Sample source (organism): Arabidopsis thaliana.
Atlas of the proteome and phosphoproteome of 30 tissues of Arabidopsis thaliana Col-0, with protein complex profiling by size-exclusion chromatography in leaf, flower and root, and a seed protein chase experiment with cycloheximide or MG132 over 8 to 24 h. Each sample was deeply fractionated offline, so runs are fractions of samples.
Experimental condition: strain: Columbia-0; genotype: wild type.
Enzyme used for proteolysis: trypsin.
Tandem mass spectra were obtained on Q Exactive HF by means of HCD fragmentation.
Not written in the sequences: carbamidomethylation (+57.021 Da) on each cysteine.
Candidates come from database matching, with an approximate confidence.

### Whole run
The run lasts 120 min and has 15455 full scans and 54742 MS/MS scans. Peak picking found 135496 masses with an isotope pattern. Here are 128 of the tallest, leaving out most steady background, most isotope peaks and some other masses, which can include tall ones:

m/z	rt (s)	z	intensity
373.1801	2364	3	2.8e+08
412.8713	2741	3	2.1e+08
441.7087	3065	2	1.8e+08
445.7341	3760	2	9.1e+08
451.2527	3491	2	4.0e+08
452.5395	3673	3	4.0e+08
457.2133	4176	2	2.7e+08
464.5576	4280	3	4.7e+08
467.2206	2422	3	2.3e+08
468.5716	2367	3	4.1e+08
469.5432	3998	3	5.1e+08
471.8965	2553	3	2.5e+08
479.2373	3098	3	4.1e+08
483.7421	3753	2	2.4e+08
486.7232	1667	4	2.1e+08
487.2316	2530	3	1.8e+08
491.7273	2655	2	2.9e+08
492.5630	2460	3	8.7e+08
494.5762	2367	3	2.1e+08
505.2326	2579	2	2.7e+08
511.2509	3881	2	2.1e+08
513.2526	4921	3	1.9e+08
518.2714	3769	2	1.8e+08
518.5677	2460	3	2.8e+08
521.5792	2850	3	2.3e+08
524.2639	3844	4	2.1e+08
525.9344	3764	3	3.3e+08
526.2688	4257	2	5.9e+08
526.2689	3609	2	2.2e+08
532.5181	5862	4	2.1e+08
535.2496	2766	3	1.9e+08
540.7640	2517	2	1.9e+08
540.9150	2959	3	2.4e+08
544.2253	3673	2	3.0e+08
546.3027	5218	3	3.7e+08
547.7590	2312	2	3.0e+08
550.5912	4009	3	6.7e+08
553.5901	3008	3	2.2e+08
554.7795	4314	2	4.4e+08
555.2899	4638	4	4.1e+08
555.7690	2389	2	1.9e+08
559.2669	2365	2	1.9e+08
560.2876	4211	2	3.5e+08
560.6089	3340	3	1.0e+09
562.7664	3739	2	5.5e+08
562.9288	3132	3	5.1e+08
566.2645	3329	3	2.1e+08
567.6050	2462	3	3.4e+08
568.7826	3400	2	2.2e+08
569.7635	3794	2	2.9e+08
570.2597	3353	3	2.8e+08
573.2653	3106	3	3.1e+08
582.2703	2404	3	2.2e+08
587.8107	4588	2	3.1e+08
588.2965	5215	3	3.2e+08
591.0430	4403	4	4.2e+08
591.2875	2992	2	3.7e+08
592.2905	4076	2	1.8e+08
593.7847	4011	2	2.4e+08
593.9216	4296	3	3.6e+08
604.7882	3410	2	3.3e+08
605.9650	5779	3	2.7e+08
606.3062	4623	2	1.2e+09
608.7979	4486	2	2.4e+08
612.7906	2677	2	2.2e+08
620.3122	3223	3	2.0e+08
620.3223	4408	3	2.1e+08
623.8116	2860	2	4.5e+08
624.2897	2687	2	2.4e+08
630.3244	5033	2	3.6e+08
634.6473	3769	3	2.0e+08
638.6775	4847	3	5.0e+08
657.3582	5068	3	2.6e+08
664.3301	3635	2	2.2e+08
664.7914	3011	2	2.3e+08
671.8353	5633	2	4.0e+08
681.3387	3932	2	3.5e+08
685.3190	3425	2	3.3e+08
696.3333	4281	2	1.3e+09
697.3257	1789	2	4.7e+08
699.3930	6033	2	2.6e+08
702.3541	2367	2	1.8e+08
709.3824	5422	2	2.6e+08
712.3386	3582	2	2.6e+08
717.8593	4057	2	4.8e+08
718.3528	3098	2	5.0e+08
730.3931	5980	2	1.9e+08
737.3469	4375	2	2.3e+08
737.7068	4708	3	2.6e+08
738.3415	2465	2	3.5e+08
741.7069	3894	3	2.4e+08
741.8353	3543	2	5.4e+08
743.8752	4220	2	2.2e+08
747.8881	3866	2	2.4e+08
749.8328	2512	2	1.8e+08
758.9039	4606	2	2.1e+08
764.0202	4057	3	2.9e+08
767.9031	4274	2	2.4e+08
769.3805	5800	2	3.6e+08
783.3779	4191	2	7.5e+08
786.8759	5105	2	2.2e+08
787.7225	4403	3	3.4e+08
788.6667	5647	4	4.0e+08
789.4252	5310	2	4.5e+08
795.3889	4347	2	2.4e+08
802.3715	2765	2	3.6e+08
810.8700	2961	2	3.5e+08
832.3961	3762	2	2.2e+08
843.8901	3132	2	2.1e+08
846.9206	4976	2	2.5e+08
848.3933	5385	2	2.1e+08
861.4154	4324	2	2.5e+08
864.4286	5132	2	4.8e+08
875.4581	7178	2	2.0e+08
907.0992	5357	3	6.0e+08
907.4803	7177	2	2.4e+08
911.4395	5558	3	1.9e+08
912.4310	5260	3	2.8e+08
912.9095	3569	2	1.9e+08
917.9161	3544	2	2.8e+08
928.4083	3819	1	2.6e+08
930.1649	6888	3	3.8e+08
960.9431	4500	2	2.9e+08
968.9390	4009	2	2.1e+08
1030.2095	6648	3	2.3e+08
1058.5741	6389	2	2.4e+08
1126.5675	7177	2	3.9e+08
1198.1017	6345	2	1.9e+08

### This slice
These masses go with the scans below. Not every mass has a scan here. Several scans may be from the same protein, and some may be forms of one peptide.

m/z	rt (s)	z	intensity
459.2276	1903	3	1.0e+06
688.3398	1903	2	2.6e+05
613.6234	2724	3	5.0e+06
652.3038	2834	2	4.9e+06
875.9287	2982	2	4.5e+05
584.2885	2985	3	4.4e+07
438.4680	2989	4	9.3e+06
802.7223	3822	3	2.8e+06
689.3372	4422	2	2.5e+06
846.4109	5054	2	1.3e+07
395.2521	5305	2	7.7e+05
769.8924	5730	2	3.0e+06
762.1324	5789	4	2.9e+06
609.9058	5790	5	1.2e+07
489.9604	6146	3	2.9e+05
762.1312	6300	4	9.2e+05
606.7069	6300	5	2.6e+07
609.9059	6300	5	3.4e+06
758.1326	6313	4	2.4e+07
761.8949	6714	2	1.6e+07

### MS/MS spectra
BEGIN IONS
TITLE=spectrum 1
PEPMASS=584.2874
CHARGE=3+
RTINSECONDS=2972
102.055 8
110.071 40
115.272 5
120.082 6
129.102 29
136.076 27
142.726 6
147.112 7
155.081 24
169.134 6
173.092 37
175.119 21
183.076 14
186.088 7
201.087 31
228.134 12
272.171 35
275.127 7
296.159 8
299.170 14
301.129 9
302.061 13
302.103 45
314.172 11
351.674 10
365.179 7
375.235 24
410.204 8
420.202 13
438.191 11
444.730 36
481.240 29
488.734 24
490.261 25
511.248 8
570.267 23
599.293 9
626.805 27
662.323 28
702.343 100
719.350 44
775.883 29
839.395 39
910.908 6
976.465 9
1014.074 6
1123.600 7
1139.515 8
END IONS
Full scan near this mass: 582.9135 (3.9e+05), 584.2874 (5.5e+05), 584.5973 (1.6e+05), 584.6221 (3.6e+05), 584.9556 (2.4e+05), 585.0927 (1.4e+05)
Identified fragments: a1 = 102.055; Imm-H = 110.071; Imm-Y = 136.076; a2 = 173.092; y1 = 175.119; b2-H2O = 183.076; internal NA = 186.088; b2 = 201.087; internal LN = 228.134; internal HH = 275.127; b3-H2O = 296.159; internal ALN = 299.170; internal YH = 301.129; b3 = 314.172; y6 2+ = 351.674; y3 = 375.235; b4-H2O = 410.204; y7 2+ = 420.202; b5-H2O = 481.240; y8 2+ = 488.734; y4 = 490.261; y9 2+ = 570.267; y10 2+ = 626.805; y11 2+ = 662.323; y6 = 702.343; y12 2+ = 719.350; y13 2+ = 775.883; y7 = 839.395; y8 = 976.465; y9 = 1139.515
Assignment: EALNALYHHPDDTVR, almost certain
Source protein: Transportin MOS14 (MOS14, Q8GUL2)

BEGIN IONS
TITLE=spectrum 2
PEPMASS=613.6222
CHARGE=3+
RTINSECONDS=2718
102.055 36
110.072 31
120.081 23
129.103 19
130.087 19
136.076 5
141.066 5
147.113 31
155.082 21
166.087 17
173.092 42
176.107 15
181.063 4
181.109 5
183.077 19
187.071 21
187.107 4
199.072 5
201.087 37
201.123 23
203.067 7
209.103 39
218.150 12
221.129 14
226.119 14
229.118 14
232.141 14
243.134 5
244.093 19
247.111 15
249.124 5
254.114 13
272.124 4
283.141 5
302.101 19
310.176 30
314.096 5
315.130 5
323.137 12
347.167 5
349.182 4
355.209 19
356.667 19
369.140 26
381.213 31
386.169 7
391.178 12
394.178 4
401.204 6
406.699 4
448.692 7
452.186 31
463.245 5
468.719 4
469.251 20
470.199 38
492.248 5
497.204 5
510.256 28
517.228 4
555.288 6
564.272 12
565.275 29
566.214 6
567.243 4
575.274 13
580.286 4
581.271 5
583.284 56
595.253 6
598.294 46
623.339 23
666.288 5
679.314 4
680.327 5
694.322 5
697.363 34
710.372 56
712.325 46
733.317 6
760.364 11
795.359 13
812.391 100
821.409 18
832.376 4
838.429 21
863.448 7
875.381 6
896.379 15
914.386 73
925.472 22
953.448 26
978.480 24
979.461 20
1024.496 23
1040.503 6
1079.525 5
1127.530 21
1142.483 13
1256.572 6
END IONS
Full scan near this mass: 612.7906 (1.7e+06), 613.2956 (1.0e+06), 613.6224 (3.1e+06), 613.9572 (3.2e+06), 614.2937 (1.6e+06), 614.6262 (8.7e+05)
Identified fragments: Imm-E = 102.055; Imm-H = 110.072; y1-H2O = 129.103; y1-NH3 = 130.087; y1 = 147.113; a2 = 181.109; y2-NH3 = 201.123; internal SD = 203.067; b2 = 209.103; y2 = 218.150; internal DI = 229.118; internal LE = 243.134; internal EN = 244.093; b6-H2O 2+ = 283.141; y6 2+ = 349.182; y3 = 355.209; b7 2+ = 356.667; b8-H2O 2+ = 391.178; y7 2+ = 406.699; b9-H2O 2+ = 448.692; b5-H2O = 452.186; y8 2+ = 463.245; y4 = 469.251; b5 = 470.199; a6 = 555.288; y10 2+ = 564.272; b6-H2O = 565.275; y5-H2O = 580.286; y5-NH3 = 581.271; b6 = 583.284; y5 = 598.294; b7-H2O = 694.322; y6 = 697.363; b7 = 712.325; y7-NH3 = 795.359; y7 = 812.391; b9-H2O = 896.379; b9 = 914.386; y8 = 925.472; y9 = 1040.503; y10 = 1127.530; y11 = 1256.572
Assignment: HASSSLESDIDVENHAK, almost certain
Source protein: Transcriptional elongation regulator MINIYO (IYO, Q8GYU3)
Another precursor seems to contribute: EAADQSLEAYK/2 at m/z 612.79, with b2 = 201.087; b3 = 272.124; y2 = 310.176; y3 = 381.213; y4 = 510.256; y5 = 623.339; y6 = 710.372; y7 = 838.429; y9 = 1024.496

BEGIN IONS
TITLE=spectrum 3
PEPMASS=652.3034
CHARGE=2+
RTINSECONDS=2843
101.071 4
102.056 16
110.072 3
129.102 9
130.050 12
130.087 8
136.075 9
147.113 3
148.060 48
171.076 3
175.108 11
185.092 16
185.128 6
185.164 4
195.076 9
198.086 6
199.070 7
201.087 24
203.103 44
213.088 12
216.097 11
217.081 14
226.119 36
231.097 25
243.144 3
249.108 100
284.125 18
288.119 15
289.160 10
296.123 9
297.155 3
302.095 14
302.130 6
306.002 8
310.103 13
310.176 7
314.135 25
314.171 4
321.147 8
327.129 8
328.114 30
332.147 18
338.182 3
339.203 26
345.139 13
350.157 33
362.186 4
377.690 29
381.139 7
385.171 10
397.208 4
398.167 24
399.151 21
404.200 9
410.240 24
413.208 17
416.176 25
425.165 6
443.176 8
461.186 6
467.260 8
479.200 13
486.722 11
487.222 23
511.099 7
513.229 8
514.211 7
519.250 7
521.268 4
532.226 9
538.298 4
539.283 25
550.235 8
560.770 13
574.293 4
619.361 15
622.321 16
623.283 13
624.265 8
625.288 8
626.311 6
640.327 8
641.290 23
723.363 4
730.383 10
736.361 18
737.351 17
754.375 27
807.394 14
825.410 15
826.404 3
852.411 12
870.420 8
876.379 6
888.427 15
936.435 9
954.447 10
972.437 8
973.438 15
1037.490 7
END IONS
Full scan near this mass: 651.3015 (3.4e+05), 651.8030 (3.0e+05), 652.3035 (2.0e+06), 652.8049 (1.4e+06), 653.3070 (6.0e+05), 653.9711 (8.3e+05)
Identified fragments: a1 = 101.071; Imm-E = 102.056; y1-H2O = 130.050; y1 = 148.060; internal TT-CO = 175.108; internal TT-H2O = 185.092; internal LA = 185.128; b2-H2O = 198.086; b2-NH3 = 199.070; internal EA = 201.087; internal TT = 203.103; b2 = 216.097; internal SE = 217.081; internal PQ = 226.119; y2-H2O = 231.097; y2 = 249.108; internal SEA = 288.119; internal APQ = 297.155; internal LAE = 314.171; b3-H2O = 327.129; b3-NH3 = 328.114; y3-H2O = 332.147; internal PQL = 339.203; b3 = 345.139; y3 = 350.157; internal SEAP = 385.171; b4-H2O = 398.167; b4-NH3 = 399.151; internal APQL = 410.240; b4 = 416.176; y4-H2O = 461.186; y4 = 479.200; b5 = 513.229; y5-H2O = 532.226; internal PQLAE = 539.283; y5 = 550.235; b6-H2O = 623.283; b6-NH3 = 624.265; internal PQLAET = 640.327; b6 = 641.290; b7-H2O = 736.361; b7-NH3 = 737.351; b7 = 754.375; b8-H2O = 807.394; b8 = 825.410; y8-H2O = 870.420; y8 = 888.427; b9-H2O = 936.435; b9 = 954.447; b10-H2O = 1037.490
Assignment: QSEAPQLAETTE, almost certain
Source protein: hypothetical protein (AT9943_LOCUS22086, A0A5S9YDZ0)

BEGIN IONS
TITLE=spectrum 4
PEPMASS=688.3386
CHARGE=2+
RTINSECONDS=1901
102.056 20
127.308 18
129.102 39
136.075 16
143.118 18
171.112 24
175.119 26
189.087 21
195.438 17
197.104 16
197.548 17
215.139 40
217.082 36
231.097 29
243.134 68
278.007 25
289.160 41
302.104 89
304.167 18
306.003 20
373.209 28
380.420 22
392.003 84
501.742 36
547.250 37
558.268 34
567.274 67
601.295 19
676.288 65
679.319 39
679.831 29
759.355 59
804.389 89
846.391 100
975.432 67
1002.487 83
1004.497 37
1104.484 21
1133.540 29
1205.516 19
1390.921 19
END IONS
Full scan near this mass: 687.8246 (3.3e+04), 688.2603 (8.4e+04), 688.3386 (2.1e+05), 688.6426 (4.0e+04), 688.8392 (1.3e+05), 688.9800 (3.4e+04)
Identified fragments: Imm-E = 102.056; y1 = 175.119; a2 = 215.139; b2 = 243.134; y2 = 289.160; y4 = 547.250; y9-H2O 2+ = 558.268; y9 2+ = 567.274; y5 = 676.288; precursor-NH3 2+ = 679.831; y6 = 804.389; y8 = 1004.497; y9 = 1133.540
Assignment: LEESLKEEENR, almost certain
Source protein: Cyclic nucleotide-gated ion channel 1 (CNGC1, O65717)

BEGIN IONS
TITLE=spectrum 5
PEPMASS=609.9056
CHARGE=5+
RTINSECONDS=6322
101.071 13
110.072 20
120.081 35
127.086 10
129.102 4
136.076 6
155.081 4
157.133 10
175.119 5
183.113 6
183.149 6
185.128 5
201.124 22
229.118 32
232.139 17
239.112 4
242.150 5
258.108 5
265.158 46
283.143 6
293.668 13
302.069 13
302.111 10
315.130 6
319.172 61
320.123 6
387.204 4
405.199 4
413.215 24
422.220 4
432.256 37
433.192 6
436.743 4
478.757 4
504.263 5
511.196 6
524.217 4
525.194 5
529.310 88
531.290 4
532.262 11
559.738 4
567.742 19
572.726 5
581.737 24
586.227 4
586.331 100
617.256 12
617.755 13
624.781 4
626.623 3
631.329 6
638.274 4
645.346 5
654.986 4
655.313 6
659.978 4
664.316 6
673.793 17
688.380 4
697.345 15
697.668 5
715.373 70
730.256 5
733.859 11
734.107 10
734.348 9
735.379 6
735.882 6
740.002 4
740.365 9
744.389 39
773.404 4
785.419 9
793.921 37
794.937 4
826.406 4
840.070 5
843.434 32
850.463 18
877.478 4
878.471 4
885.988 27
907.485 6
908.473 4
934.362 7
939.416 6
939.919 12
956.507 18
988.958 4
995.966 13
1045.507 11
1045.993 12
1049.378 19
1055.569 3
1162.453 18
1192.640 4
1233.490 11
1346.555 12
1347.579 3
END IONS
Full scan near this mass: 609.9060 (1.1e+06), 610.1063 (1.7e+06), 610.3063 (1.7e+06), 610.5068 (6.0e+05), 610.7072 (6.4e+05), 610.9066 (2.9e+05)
Identified fragments: Imm-Q = 101.071; Imm-H = 110.072; Imm-F = 120.081; internal GP-CO = 127.086; internal GP = 155.081; internal IA-CO = 157.133; y1 = 175.119; internal IA = 185.128; a2 = 201.124; b2 = 229.118; y2 = 232.139; internal HT = 239.112; internal LQ = 242.150; internal QE = 258.108; y5 2+ = 265.158; y6 2+ = 293.668; internal QEG = 315.130; y3 = 319.172; internal DGF = 320.123; y8-H2O 2+ = 413.215; y8 2+ = 422.220; y4 = 432.256; internal GHTH = 433.192; y9 2+ = 478.757; y5 = 529.310; b10-H2O 2+ = 572.726; b10 2+ = 581.737; y6 = 586.331; b11 2+ = 638.274; b18 3+ = 664.316; b12 2+ = 673.793; b19 3+ = 697.345; y7 = 715.373; b6 = 730.256; y14-H2O 2+ = 735.379; y14-NH3 2+ = 735.882; y14 2+ = 744.389; y15-NH3 2+ = 785.419; y15 2+ = 793.921; y8-NH3 = 826.406; y8 = 843.434; y16 2+ = 850.463; y17-NH3 2+ = 877.478; y17 2+ = 885.988; y9 = 956.507; b18 2+ = 995.966; b19 2+ = 1045.507; y10 = 1055.569; b10 = 1162.453; y11 = 1192.640
Assignment: IDM[Oxidation]GCHIDGFIALVGHTHVLQEGPLSGR, almost certain
Source protein: ERBB-3 BINDING PROTEIN 1 (EBP1, Q96327)

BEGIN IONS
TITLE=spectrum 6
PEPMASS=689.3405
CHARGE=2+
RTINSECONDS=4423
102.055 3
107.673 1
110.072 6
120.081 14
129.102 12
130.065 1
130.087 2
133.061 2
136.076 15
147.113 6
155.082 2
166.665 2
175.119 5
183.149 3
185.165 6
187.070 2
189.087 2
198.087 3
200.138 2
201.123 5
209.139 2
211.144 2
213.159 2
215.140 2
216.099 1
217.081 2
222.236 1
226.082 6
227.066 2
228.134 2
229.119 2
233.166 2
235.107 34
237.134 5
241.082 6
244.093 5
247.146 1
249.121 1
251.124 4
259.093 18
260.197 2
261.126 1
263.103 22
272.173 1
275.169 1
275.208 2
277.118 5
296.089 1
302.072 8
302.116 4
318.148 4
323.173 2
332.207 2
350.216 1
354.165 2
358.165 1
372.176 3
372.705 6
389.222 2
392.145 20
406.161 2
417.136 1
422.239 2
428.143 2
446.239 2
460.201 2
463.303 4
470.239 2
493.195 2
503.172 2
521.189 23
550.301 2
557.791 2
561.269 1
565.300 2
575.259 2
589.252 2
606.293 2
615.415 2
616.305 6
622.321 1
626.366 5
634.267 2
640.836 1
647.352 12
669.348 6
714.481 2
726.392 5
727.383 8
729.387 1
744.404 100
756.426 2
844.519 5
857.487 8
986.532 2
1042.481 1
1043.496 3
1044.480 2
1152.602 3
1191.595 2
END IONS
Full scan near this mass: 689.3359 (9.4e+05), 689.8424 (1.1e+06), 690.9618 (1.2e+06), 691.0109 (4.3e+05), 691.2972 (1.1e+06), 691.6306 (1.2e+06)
Identified fragments: Imm-E = 102.055; Imm-F = 120.081; y1-H2O = 129.102; y1-NH3 = 130.087; y1 = 147.113; internal PG = 155.082; internal LP-CO = 183.149; internal LP = 211.144; a2 = 235.107; internal EE-H2O = 241.082; internal EE = 259.093; b2 = 263.103; y2 = 275.169; internal FE = 277.118; internal PPGA = 323.173; internal EEL-H2O = 354.165; internal EEL = 372.176; y7 2+ = 372.705; b3 = 392.145; internal FEE = 406.161; y3 = 422.239; internal PPGAF = 470.239; a4 = 493.195; b4-H2O = 503.172; b4 = 521.189; y5 = 550.301; b5 = 634.267; y6 = 647.352; y7-NH3 = 727.383; y7 = 744.404; y8 = 857.487; y9 = 986.532
Assignment: DFEELPPGAFQK, almost certain
Source protein: Transportin MOS14 (MOS14, Q8GUL2)

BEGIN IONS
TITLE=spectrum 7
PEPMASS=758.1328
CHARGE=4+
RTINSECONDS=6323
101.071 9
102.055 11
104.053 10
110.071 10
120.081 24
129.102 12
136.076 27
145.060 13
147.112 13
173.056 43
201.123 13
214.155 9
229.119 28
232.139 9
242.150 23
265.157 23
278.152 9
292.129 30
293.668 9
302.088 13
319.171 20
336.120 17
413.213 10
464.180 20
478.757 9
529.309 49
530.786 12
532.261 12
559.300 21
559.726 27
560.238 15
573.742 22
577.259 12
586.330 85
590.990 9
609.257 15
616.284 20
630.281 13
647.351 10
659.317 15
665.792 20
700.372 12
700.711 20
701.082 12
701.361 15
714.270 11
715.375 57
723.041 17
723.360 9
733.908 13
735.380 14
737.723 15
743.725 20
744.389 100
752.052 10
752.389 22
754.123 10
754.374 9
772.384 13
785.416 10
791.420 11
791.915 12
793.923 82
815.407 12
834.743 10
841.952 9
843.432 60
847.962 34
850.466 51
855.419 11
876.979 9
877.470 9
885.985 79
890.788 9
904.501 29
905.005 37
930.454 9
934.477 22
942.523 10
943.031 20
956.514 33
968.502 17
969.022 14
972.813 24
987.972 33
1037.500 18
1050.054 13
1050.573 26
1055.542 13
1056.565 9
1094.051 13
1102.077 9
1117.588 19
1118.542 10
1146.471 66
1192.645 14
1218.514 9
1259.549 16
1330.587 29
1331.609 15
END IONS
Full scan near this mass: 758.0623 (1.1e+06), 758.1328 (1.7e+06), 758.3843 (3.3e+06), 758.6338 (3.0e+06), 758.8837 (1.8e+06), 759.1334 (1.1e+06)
Against scan 5, the neutral mass is about 15.99 Da lighter. Shared peaks include that scan's y8, y9, y9 2+, y11, y14 2+, y15 2+, y16 2+ and y17 2+. Shifted by that mass, divided by the ion's charge: that scan's b6 to 714.270, b10 to 1146.471, b10 2+ to 573.742, b11 2+ to 630.281, b12 2+ to 665.792.
Identified fragments: Imm-Q = 101.071; Imm-E = 102.055; Imm-M = 104.053; Imm-H = 110.071; Imm-F = 120.081; internal SG = 145.060; internal DG = 173.056; a2 = 201.123; internal LQ-CO = 214.155; b2 = 229.119; y2 = 232.139; internal LQ = 242.150; y5 2+ = 265.157; y6 2+ = 293.668; y3 = 319.171; y8-H2O 2+ = 413.213; y9 2+ = 478.757; y5 = 529.309; b10 2+ = 573.742; y6 = 586.330; y17 3+ = 590.990; b11 2+ = 630.281; y12 2+ = 647.351; b12 2+ = 665.792; b6 = 714.270; y7 = 715.375; y14-H2O 2+ = 735.380; y14 2+ = 744.389; b21 3+ = 772.384; y15-NH3 2+ = 785.416; y15 2+ = 793.923; b22 3+ = 815.407; y16-NH3 2+ = 841.952; y8 = 843.432; y16 2+ = 850.466; y17-H2O 2+ = 876.979; y17-NH3 2+ = 877.470; y17 2+ = 885.985; y25 3+ = 890.788; y26 3+ = 934.477; y18 2+ = 942.523; y18 2+ M+1 = 943.031; y9 = 956.514; y27 3+ = 972.813; b18 2+ = 987.972; b19 2+ = 1037.500; b20 2+ = 1094.051; y21 2+ = 1102.077; b10 = 1146.471; y11 = 1192.645; b11 = 1259.549; b12 = 1330.587
Assignment: IDMGCHIDGFIALVGHTHVLQEGPLSGR, almost certain
Source protein: ERBB-3 BINDING PROTEIN 1 (EBP1, Q96327)

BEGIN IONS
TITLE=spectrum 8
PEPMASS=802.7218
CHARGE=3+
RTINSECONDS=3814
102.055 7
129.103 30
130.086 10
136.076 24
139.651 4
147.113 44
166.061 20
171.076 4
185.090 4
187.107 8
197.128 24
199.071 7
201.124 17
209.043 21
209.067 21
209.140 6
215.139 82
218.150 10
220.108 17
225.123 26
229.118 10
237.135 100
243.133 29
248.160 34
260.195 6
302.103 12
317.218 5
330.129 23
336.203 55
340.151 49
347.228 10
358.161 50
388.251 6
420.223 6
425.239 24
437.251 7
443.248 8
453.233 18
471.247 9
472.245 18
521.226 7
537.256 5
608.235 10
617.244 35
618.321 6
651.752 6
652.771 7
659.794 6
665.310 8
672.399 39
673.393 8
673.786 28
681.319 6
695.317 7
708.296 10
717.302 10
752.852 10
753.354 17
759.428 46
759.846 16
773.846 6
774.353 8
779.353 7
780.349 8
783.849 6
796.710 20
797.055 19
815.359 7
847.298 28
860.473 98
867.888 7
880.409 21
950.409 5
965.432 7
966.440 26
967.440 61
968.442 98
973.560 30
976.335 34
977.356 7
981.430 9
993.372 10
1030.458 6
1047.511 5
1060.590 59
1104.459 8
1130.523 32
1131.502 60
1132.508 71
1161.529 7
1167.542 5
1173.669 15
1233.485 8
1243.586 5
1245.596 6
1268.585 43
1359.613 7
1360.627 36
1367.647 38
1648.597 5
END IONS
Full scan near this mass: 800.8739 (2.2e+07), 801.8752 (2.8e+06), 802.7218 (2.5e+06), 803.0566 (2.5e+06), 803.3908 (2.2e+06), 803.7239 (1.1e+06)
Identified fragments: a1 = 102.055; y1-H2O = 129.103; y1-NH3 = 130.086; y1 = 147.113; b2-H2O = 199.071; y4-NH3 2+ = 215.139; y2 = 248.160; y3 = 347.228; internal PEVV = 425.239; internal ELSL = 443.248; b10-H2O 2+ = 608.235; b10 2+ = 617.244; y6 = 672.399; b11 2+ = 673.786; b12-H2O 2+ = 708.296; b12 2+ = 717.302; y7 = 759.428; b13 2+ = 773.846; b13 2+ M+1 = 774.353; precursor-H2O 3+ = 796.710; precursor-NH3 3+ = 797.055; b14-H2O 2+ = 815.359; b7 = 847.298; y8 = 860.473; b15 2+ = 867.888; y9 = 973.560; b8 = 976.335; b18 2+ = 1030.458; y10 = 1060.590; b9 = 1104.459; b20 2+ = 1130.523; y11 = 1173.669; b10 = 1233.485
Assignment: [Acetyl]-SSDDERDEKELSLTSPEVVTK, almost certain
Source protein: ERBB-3 BINDING PROTEIN 1 (EBP1, Q96327)
Another precursor seems to contribute: VHVTQEDFEMAVAK/2 at m/z 802.40, with y2 = 218.150; b2 = 237.135; y3 = 317.218; b3 = 336.203; b4 = 437.251; y11 = 1268.585; y12 = 1367.647

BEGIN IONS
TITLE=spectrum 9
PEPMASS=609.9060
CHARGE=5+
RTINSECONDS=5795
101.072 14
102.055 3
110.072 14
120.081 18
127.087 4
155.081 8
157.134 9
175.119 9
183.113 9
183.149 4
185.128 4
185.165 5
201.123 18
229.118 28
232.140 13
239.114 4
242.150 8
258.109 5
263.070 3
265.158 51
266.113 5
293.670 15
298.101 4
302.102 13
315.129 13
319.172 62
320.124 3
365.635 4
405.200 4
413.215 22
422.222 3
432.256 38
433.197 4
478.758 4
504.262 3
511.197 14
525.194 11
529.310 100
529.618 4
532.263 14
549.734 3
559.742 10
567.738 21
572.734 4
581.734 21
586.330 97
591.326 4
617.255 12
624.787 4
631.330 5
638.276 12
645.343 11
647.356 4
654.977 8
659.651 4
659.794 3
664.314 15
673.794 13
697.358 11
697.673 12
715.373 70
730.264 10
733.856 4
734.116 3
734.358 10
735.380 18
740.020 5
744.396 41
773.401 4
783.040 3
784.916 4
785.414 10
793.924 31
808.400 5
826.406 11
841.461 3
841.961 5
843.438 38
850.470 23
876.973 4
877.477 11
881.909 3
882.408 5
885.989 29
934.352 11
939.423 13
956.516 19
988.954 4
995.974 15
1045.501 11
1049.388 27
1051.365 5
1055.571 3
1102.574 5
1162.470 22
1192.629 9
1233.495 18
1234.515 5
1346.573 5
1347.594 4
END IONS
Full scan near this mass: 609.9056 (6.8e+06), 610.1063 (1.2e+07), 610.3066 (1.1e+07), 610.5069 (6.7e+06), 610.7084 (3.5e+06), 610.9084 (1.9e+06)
The same precursor as scan 5, but 9 min earlier. Recurring here: that scan's y9, y9 2+, y10, y11, y14 2+, y15 2+, y16 2+ and y17 2+.
Identified fragments: Imm-Q = 101.072; Imm-E = 102.055; Imm-H = 110.072; Imm-F = 120.081; internal GP-CO = 127.087; internal GP = 155.081; internal IA-CO = 157.134; y1 = 175.119; internal IA = 185.128; a2 = 201.123; b2 = 229.118; y2 = 232.140; internal HT = 239.114; internal LQ = 242.150; internal QE = 258.109; internal DM[Oxidation] = 263.070; y5 2+ = 265.158; y6 2+ = 293.670; internal QEG = 315.129; y3 = 319.172; internal DGF = 320.124; b6 2+ = 365.635; y8-H2O 2+ = 413.215; y8 2+ = 422.222; y4 = 432.256; internal GHTH = 433.197; y9 2+ = 478.758; y5 = 529.310; y15 3+ = 529.618; b10-H2O 2+ = 572.734; b10 2+ = 581.734; y6 = 586.330; b11 2+ = 638.276; y12 2+ = 647.356; b18 3+ = 664.314; b12 2+ = 673.794; y7-H2O = 697.358; y7 = 715.373; b6 = 730.264; y14-H2O 2+ = 735.380; y14 2+ = 744.396; y15-H2O 2+ = 784.916; y15-NH3 2+ = 785.414; y15 2+ = 793.924; y8-NH3 = 826.406; y16-H2O 2+ = 841.461; y16-NH3 2+ = 841.961; y8 = 843.438; y16 2+ = 850.470; y17-H2O 2+ = 876.973; y17-NH3 2+ = 877.477; y17 2+ = 885.989; y9 = 956.516; b18 2+ = 995.974; b19 2+ = 1045.501; y10 = 1055.571; b10 = 1162.470; y11 = 1192.629; b12 = 1346.573
Assignment: IDM[Oxidation]GCHIDGFIALVGHTHVLQEGPLSGR, almost certain
Source protein: ERBB-3 BINDING PROTEIN 1 (EBP1, Q96327)

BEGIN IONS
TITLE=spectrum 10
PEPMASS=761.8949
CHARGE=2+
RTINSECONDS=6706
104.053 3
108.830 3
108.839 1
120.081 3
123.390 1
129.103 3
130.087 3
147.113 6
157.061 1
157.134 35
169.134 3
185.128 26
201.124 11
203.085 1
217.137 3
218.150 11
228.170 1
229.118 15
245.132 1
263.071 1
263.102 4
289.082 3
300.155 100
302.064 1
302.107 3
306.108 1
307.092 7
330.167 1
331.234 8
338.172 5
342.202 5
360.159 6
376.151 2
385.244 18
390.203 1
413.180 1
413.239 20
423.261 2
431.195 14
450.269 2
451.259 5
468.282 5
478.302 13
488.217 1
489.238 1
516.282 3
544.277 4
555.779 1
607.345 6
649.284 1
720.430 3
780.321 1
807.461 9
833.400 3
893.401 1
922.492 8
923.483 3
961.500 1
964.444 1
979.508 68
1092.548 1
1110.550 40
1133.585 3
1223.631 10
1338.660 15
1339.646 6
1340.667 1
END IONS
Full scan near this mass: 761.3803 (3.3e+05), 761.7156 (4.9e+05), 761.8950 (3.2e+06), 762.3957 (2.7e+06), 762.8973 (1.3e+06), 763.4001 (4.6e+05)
Identified fragments: Imm-M = 104.053; Imm-F = 120.081; y1-H2O = 129.103; y1-NH3 = 130.087; y1 = 147.113; a2 = 157.134; b2 = 185.128; y2-NH3 = 201.124; internal LM-CO = 217.137; y2 = 218.150; internal LD = 229.118; internal LM = 245.132; b3 = 300.155; internal SLE = 330.167; y3 = 331.234; internal LDL = 342.202; internal DLM = 360.159; a4 = 385.244; internal LEF = 390.203; b4 = 413.239; y4 = 478.302; a5 = 516.282; b5 = 544.277; y10 2+ = 555.779; y5 = 607.345; y6 = 720.430; y7 = 807.461; y8 = 922.492; y9-H2O = 961.500; y9 = 979.508; y10-H2O = 1092.548; y10 = 1110.550; y11 = 1223.631; y12 = 1338.660
Assignment: ALDLMGDSLEFLAK, almost certain
Source protein: ARF guanine-nucleotide exchange factor GNOM (GN, Q42510)

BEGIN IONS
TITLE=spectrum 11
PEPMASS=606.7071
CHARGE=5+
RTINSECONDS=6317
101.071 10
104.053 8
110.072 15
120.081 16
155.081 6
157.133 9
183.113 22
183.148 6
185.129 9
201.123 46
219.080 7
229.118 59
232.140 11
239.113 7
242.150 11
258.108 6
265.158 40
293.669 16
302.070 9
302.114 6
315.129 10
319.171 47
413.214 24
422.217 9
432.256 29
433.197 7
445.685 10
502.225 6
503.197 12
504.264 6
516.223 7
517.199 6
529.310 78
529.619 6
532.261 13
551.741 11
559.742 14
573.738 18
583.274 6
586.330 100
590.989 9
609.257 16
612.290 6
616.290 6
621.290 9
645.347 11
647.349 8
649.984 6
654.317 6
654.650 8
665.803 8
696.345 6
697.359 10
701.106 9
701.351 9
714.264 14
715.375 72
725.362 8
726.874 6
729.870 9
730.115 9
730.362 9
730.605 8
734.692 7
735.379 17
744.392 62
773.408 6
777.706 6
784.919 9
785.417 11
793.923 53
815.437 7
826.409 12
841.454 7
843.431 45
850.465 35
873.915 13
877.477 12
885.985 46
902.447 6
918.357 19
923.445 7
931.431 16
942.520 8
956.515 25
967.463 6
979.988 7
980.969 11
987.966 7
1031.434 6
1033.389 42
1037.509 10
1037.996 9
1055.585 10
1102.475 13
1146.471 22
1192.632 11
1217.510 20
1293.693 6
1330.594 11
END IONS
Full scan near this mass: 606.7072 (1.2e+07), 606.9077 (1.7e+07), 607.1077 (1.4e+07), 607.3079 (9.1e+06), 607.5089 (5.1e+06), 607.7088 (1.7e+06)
The same neutral mass as scan 7, in a different charge state and at about the same time. Shared peaks include scan 7's y11, y12 2+, y14 2+, y15 2+, y16 2+, y17 2+, y17 3+ and y18 2+.
Identified fragments: Imm-Q = 101.071; Imm-M = 104.053; Imm-H = 110.072; Imm-F = 120.081; internal GP = 155.081; internal IA-CO = 157.133; internal IA = 185.129; a2 = 201.123; b2 = 229.118; y2 = 232.140; internal HT = 239.113; internal LQ = 242.150; internal QE = 258.108; y5 2+ = 265.158; y6 2+ = 293.669; internal QEG = 315.129; y3 = 319.171; y8-H2O 2+ = 413.214; y8 2+ = 422.217; y4 = 432.256; internal GHTH = 433.197; y5 = 529.310; y15 3+ = 529.619; b10 2+ = 573.738; y6 = 586.330; y17 3+ = 590.989; y12 2+ = 647.349; b12 2+ = 665.803; y7-H2O = 697.359; b6 = 714.264; y7 = 715.375; y14-H2O 2+ = 735.379; y14 2+ = 744.392; y15-H2O 2+ = 784.919; y15-NH3 2+ = 785.417; y15 2+ = 793.923; y8-NH3 = 826.409; y16-H2O 2+ = 841.454; y8 = 843.431; y16 2+ = 850.465; y17-NH3 2+ = 877.477; y17 2+ = 885.985; y18 2+ = 942.520; y9 = 956.515; b18 2+ = 987.966; b19 2+ = 1037.509; y10 = 1055.585; b10 = 1146.471; y11 = 1192.632; y12 = 1293.693; b12 = 1330.594
Assignment: IDMGCHIDGFIALVGHTHVLQEGPLSGR, almost certain
Source protein: ERBB-3 BINDING PROTEIN 1 (EBP1, Q96327)

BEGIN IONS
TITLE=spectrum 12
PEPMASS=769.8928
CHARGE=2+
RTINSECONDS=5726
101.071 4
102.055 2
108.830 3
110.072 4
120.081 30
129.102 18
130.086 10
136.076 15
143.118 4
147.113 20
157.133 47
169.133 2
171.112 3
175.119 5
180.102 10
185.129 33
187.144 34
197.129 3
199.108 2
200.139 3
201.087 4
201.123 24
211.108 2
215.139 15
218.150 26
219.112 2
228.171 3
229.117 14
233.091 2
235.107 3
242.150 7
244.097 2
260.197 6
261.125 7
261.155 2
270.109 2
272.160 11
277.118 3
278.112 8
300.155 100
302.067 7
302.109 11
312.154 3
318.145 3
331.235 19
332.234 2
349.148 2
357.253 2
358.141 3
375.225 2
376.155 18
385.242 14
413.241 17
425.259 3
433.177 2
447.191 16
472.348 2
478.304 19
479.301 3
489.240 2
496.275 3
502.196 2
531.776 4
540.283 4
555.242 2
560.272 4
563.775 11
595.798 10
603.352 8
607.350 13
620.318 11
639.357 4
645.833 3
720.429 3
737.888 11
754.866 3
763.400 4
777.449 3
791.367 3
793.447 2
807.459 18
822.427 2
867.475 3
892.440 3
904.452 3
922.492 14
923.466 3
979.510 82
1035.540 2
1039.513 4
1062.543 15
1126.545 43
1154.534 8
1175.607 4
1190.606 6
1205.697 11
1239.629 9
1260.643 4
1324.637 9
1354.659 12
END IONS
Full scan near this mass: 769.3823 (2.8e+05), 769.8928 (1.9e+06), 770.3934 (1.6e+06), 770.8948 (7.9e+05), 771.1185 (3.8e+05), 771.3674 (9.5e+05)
Against scan 10, this peptide measures about 16.00 Da heavier. The peaks in common include scan 10's y2, y3, y4, y5, y6, y7, y8 and y9. Moved by the same mass, divided by the ion's charge: scan 10's b5 to 560.272, y10 to 1126.545, y10 2+ to 563.775, y11 to 1239.629, y12 to 1354.659.
Identified fragments: Imm-E = 102.055; Imm-F = 120.081; y1-H2O = 129.102; y1-NH3 = 130.086; y1 = 147.113; a2 = 157.133; b2 = 185.129; y2-H2O = 200.139; y2-NH3 = 201.123; y2 = 218.150; internal LD = 229.117; internal LM[Oxidation] = 261.125; a3 = 272.160; internal EF = 277.118; b3 = 300.155; y3 = 331.235; internal DLM[Oxidation] = 376.155; a4 = 385.242; b4 = 413.241; internal DLM[Oxidation]G = 433.177; y4 = 478.304; internal LDLM[Oxidation] = 489.240; b5-CH4SO = 496.275; y10-CH4SO 2+ = 531.776; b5 = 560.272; y10 2+ = 563.775; y5 = 607.350; y11 2+ = 620.318; y6 = 720.429; precursor-CH4SO 2+ = 737.888; y7 = 807.459; y8 = 922.492; y9 = 979.510; y10-CH4SO = 1062.543; y10 = 1126.545; y11 = 1239.629; y12 = 1354.659
Assignment: ALDLM[Oxidation]GDSLEFLAK, almost certain
Source protein: ARF guanine-nucleotide exchange factor GNOM (GN, Q42510)

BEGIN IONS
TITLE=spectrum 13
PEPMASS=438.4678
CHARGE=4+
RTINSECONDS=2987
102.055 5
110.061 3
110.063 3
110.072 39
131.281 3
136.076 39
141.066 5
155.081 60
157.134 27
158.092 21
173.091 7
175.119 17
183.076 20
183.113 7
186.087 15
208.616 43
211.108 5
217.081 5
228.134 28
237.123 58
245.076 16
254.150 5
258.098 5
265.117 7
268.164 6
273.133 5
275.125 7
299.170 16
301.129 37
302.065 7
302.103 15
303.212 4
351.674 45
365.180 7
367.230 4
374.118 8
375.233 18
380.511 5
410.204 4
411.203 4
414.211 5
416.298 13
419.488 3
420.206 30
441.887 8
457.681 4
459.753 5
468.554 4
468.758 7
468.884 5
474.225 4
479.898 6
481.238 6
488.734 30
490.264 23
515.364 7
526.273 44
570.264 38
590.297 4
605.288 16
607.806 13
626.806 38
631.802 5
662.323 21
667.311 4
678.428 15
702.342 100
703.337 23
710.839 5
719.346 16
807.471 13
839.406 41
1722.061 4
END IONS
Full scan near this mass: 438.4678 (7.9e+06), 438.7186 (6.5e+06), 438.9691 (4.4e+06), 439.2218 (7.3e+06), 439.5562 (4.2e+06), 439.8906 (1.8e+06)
Same neutral mass as scan 1, at another charge and at about the same time. The peaks in common include that scan's y6 2+, y7, y7 2+, y8 2+, y9 2+, y10 2+, y11 2+ and y12 2+.
Identified fragments: a1 = 102.055; Imm-H = 110.072; Imm-Y = 136.076; y1-NH3 = 158.092; a2 = 173.091; y1 = 175.119; b2-H2O = 183.076; internal NA = 186.087; internal DT = 217.081; internal LN = 228.134; y4-NH3 2+ = 237.123; internal YH-CO = 273.133; internal HH = 275.125; internal ALN = 299.170; internal YH = 301.129; y6 2+ = 351.674; y3 = 375.233; y9 3+ = 380.511; b4-H2O = 410.204; y7-H2O 2+ = 411.203; internal LYH = 414.211; y7 2+ = 420.206; y11 3+ = 441.887; y12 3+ = 479.898; b5-H2O = 481.238; y8 2+ = 488.734; y4 = 490.264; y9 2+ = 570.264; y5 = 605.288; y10 2+ = 626.806; y11 2+ = 662.323; y6 = 702.342; y12-NH3 2+ = 710.839; y12 2+ = 719.346; y7 = 839.406
Assignment: EALNALYHHPDDTVR, almost certain
Source protein: Transportin MOS14 (MOS14, Q8GUL2)
Another precursor seems to contribute: TYDEEYVLKR/3 at m/z 439.22, with b2 = 265.117; y2 = 303.212; y3 = 416.298; y4 = 515.364; y5 = 678.428; y6 = 807.471

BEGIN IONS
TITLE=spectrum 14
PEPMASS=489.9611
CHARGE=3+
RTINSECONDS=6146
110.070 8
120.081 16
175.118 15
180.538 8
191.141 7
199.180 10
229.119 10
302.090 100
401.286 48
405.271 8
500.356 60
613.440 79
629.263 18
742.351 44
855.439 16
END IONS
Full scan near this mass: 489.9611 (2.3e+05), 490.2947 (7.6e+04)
Identified fragments: Imm-H = 110.070; Imm-F = 120.081; y1 = 175.118; y3 = 401.286; y4 = 500.356; y5 = 613.440; b5 = 629.263; b6 = 742.351; b7 = 855.439
Assignment: FEHSQLLLVLLR, almost certain
Source protein: BEACH domain-containing protein C2 (BCHC2, F4IG73)

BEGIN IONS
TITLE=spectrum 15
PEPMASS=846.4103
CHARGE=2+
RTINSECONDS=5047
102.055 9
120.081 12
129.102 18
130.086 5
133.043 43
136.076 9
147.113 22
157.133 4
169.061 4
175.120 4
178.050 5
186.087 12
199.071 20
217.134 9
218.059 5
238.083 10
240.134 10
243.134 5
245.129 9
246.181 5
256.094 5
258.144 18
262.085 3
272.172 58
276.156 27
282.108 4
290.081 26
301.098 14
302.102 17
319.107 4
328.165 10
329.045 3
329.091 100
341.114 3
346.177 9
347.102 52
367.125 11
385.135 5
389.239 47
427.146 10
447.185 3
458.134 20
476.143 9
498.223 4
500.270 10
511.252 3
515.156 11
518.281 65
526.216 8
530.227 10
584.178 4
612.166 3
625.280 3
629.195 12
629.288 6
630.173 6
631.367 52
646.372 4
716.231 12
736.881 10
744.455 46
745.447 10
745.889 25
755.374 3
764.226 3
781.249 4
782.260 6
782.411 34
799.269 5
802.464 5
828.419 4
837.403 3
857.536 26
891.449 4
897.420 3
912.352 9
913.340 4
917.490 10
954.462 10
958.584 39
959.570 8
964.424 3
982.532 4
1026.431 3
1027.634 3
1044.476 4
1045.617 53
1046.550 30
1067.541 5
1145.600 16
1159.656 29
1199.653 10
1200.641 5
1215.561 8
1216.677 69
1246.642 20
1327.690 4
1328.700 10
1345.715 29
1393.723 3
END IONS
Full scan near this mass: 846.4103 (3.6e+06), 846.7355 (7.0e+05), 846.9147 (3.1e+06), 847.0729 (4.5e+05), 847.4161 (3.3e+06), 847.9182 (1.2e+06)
Identified fragments: a1 = 102.055; y1-H2O = 129.102; y1-NH3 = 130.086; Imm-C(cam) = 133.043; y1 = 147.113; b2-H2O = 169.061; internal GC = 218.059; internal LE = 243.134; y2-H2O = 258.144; internal CE-CO = 262.085; y2 = 276.156; internal CE = 290.081; a3 = 319.107; b3-H2O = 329.091; b3 = 347.102; y3 = 389.239; b4-H2O = 458.134; b4 = 476.143; y4-H2O = 500.270; b5-H2O = 515.156; y4 = 518.281; b6-H2O = 629.195; b6-NH3 = 630.173; y5 = 631.367; b7-H2O = 716.231; y6 = 744.455; precursor-H2O 2+ = 837.403; y7 = 857.536; y8 = 958.584; y9 = 1045.617; y10 = 1159.656; y11-NH3 = 1199.653; y11 = 1216.677; y12-NH3 = 1328.700; y12 = 1345.715
Assignment: EGCEGNSTLLLELEK, almost certain
Source protein: Transcriptional elongation regulator MINIYO (IYO, Q8GYU3)
Another precursor seems to contribute: DSPFTVEDGVTEAVVK/2 at m/z 846.91, with y2 = 246.181; b4 = 447.185; y6 = 646.372; y7 = 745.447; y8 = 802.464; y9 = 917.490; y11 = 1145.600; y13 = 1393.723

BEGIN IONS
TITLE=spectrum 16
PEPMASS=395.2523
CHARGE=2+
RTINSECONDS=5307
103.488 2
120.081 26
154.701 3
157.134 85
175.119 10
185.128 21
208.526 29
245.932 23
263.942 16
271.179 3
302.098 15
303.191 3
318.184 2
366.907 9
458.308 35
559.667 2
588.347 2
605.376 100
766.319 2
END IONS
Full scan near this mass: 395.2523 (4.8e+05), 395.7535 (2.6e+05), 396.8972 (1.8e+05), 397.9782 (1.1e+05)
Identified fragments: Imm-F = 120.081; a2 = 157.134; y1 = 175.119; b2 = 185.128; y2-NH3 = 271.179; y5 2+ = 303.191; y4 = 458.308; y5-NH3 = 588.347; y5 = 605.376
Assignment: AIFGLLR, more likely than not
Source protein: ARF guanine-nucleotide exchange factor GNOM (GN, Q42510), if the peptide is right

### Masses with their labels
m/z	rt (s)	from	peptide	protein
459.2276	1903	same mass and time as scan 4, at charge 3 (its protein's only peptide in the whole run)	LEESLKEEENR	CNGC1 (rests on one peptide)
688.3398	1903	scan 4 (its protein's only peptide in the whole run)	LEESLKEEENR	CNGC1 (rests on one peptide)
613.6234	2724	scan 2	HASSSLESDIDVENHAK	IYO
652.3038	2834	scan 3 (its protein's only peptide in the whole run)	QSEAPQLAETTE	hypothetical protein (A0A5S9YDZ0) (rests on one peptide)
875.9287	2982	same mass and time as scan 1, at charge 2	EALNALYHHPDDTVR	MOS14
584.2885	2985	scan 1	EALNALYHHPDDTVR	MOS14
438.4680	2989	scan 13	EALNALYHHPDDTVR	MOS14
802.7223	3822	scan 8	[Acetyl]-SSDDERDEKELSLTSPEVVTK	EBP1
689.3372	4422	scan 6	DFEELPPGAFQK	MOS14
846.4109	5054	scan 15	EGCEGNSTLLLELEK	IYO
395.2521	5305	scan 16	AIFGLLR (uncertain)	GN, if the peptide is right
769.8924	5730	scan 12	ALDLM[Oxidation]GDSLEFLAK	GN
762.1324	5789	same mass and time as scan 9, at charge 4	IDM[Oxidation]GCHIDGFIALVGHTHVLQEGPLSGR	EBP1
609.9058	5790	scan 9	IDM[Oxidation]GCHIDGFIALVGHTHVLQEGPLSGR	EBP1
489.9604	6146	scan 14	FEHSQLLLVLLR	BCHC2
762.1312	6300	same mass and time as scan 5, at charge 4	IDM[Oxidation]GCHIDGFIALVGHTHVLQEGPLSGR	EBP1
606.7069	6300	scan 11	IDMGCHIDGFIALVGHTHVLQEGPLSGR	EBP1
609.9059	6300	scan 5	IDM[Oxidation]GCHIDGFIALVGHTHVLQEGPLSGR	EBP1
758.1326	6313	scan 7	IDMGCHIDGFIALVGHTHVLQEGPLSGR	EBP1
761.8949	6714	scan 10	ALDLMGDSLEFLAK	GN

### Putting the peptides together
- Scans 1, 6 and 13: 2 peptides of Transportin MOS14 (MOS14, Q8GUL2). These scans cover residues 9-23 and 71-82 of its 958 residues.
- Scans 2 and 15: 2 peptides of Transcriptional elongation regulator MINIYO (IYO, Q8GYU3). These scans cover residues 202-218 and 1441-1455 of its 1465 residues.
- Scans 5, 7, 8, 9 and 11: 2 peptides of ERBB-3 BINDING PROTEIN 1 (EBP1, Q96327). These scans cover residues 2-22 and 110-137 of its 392 residues.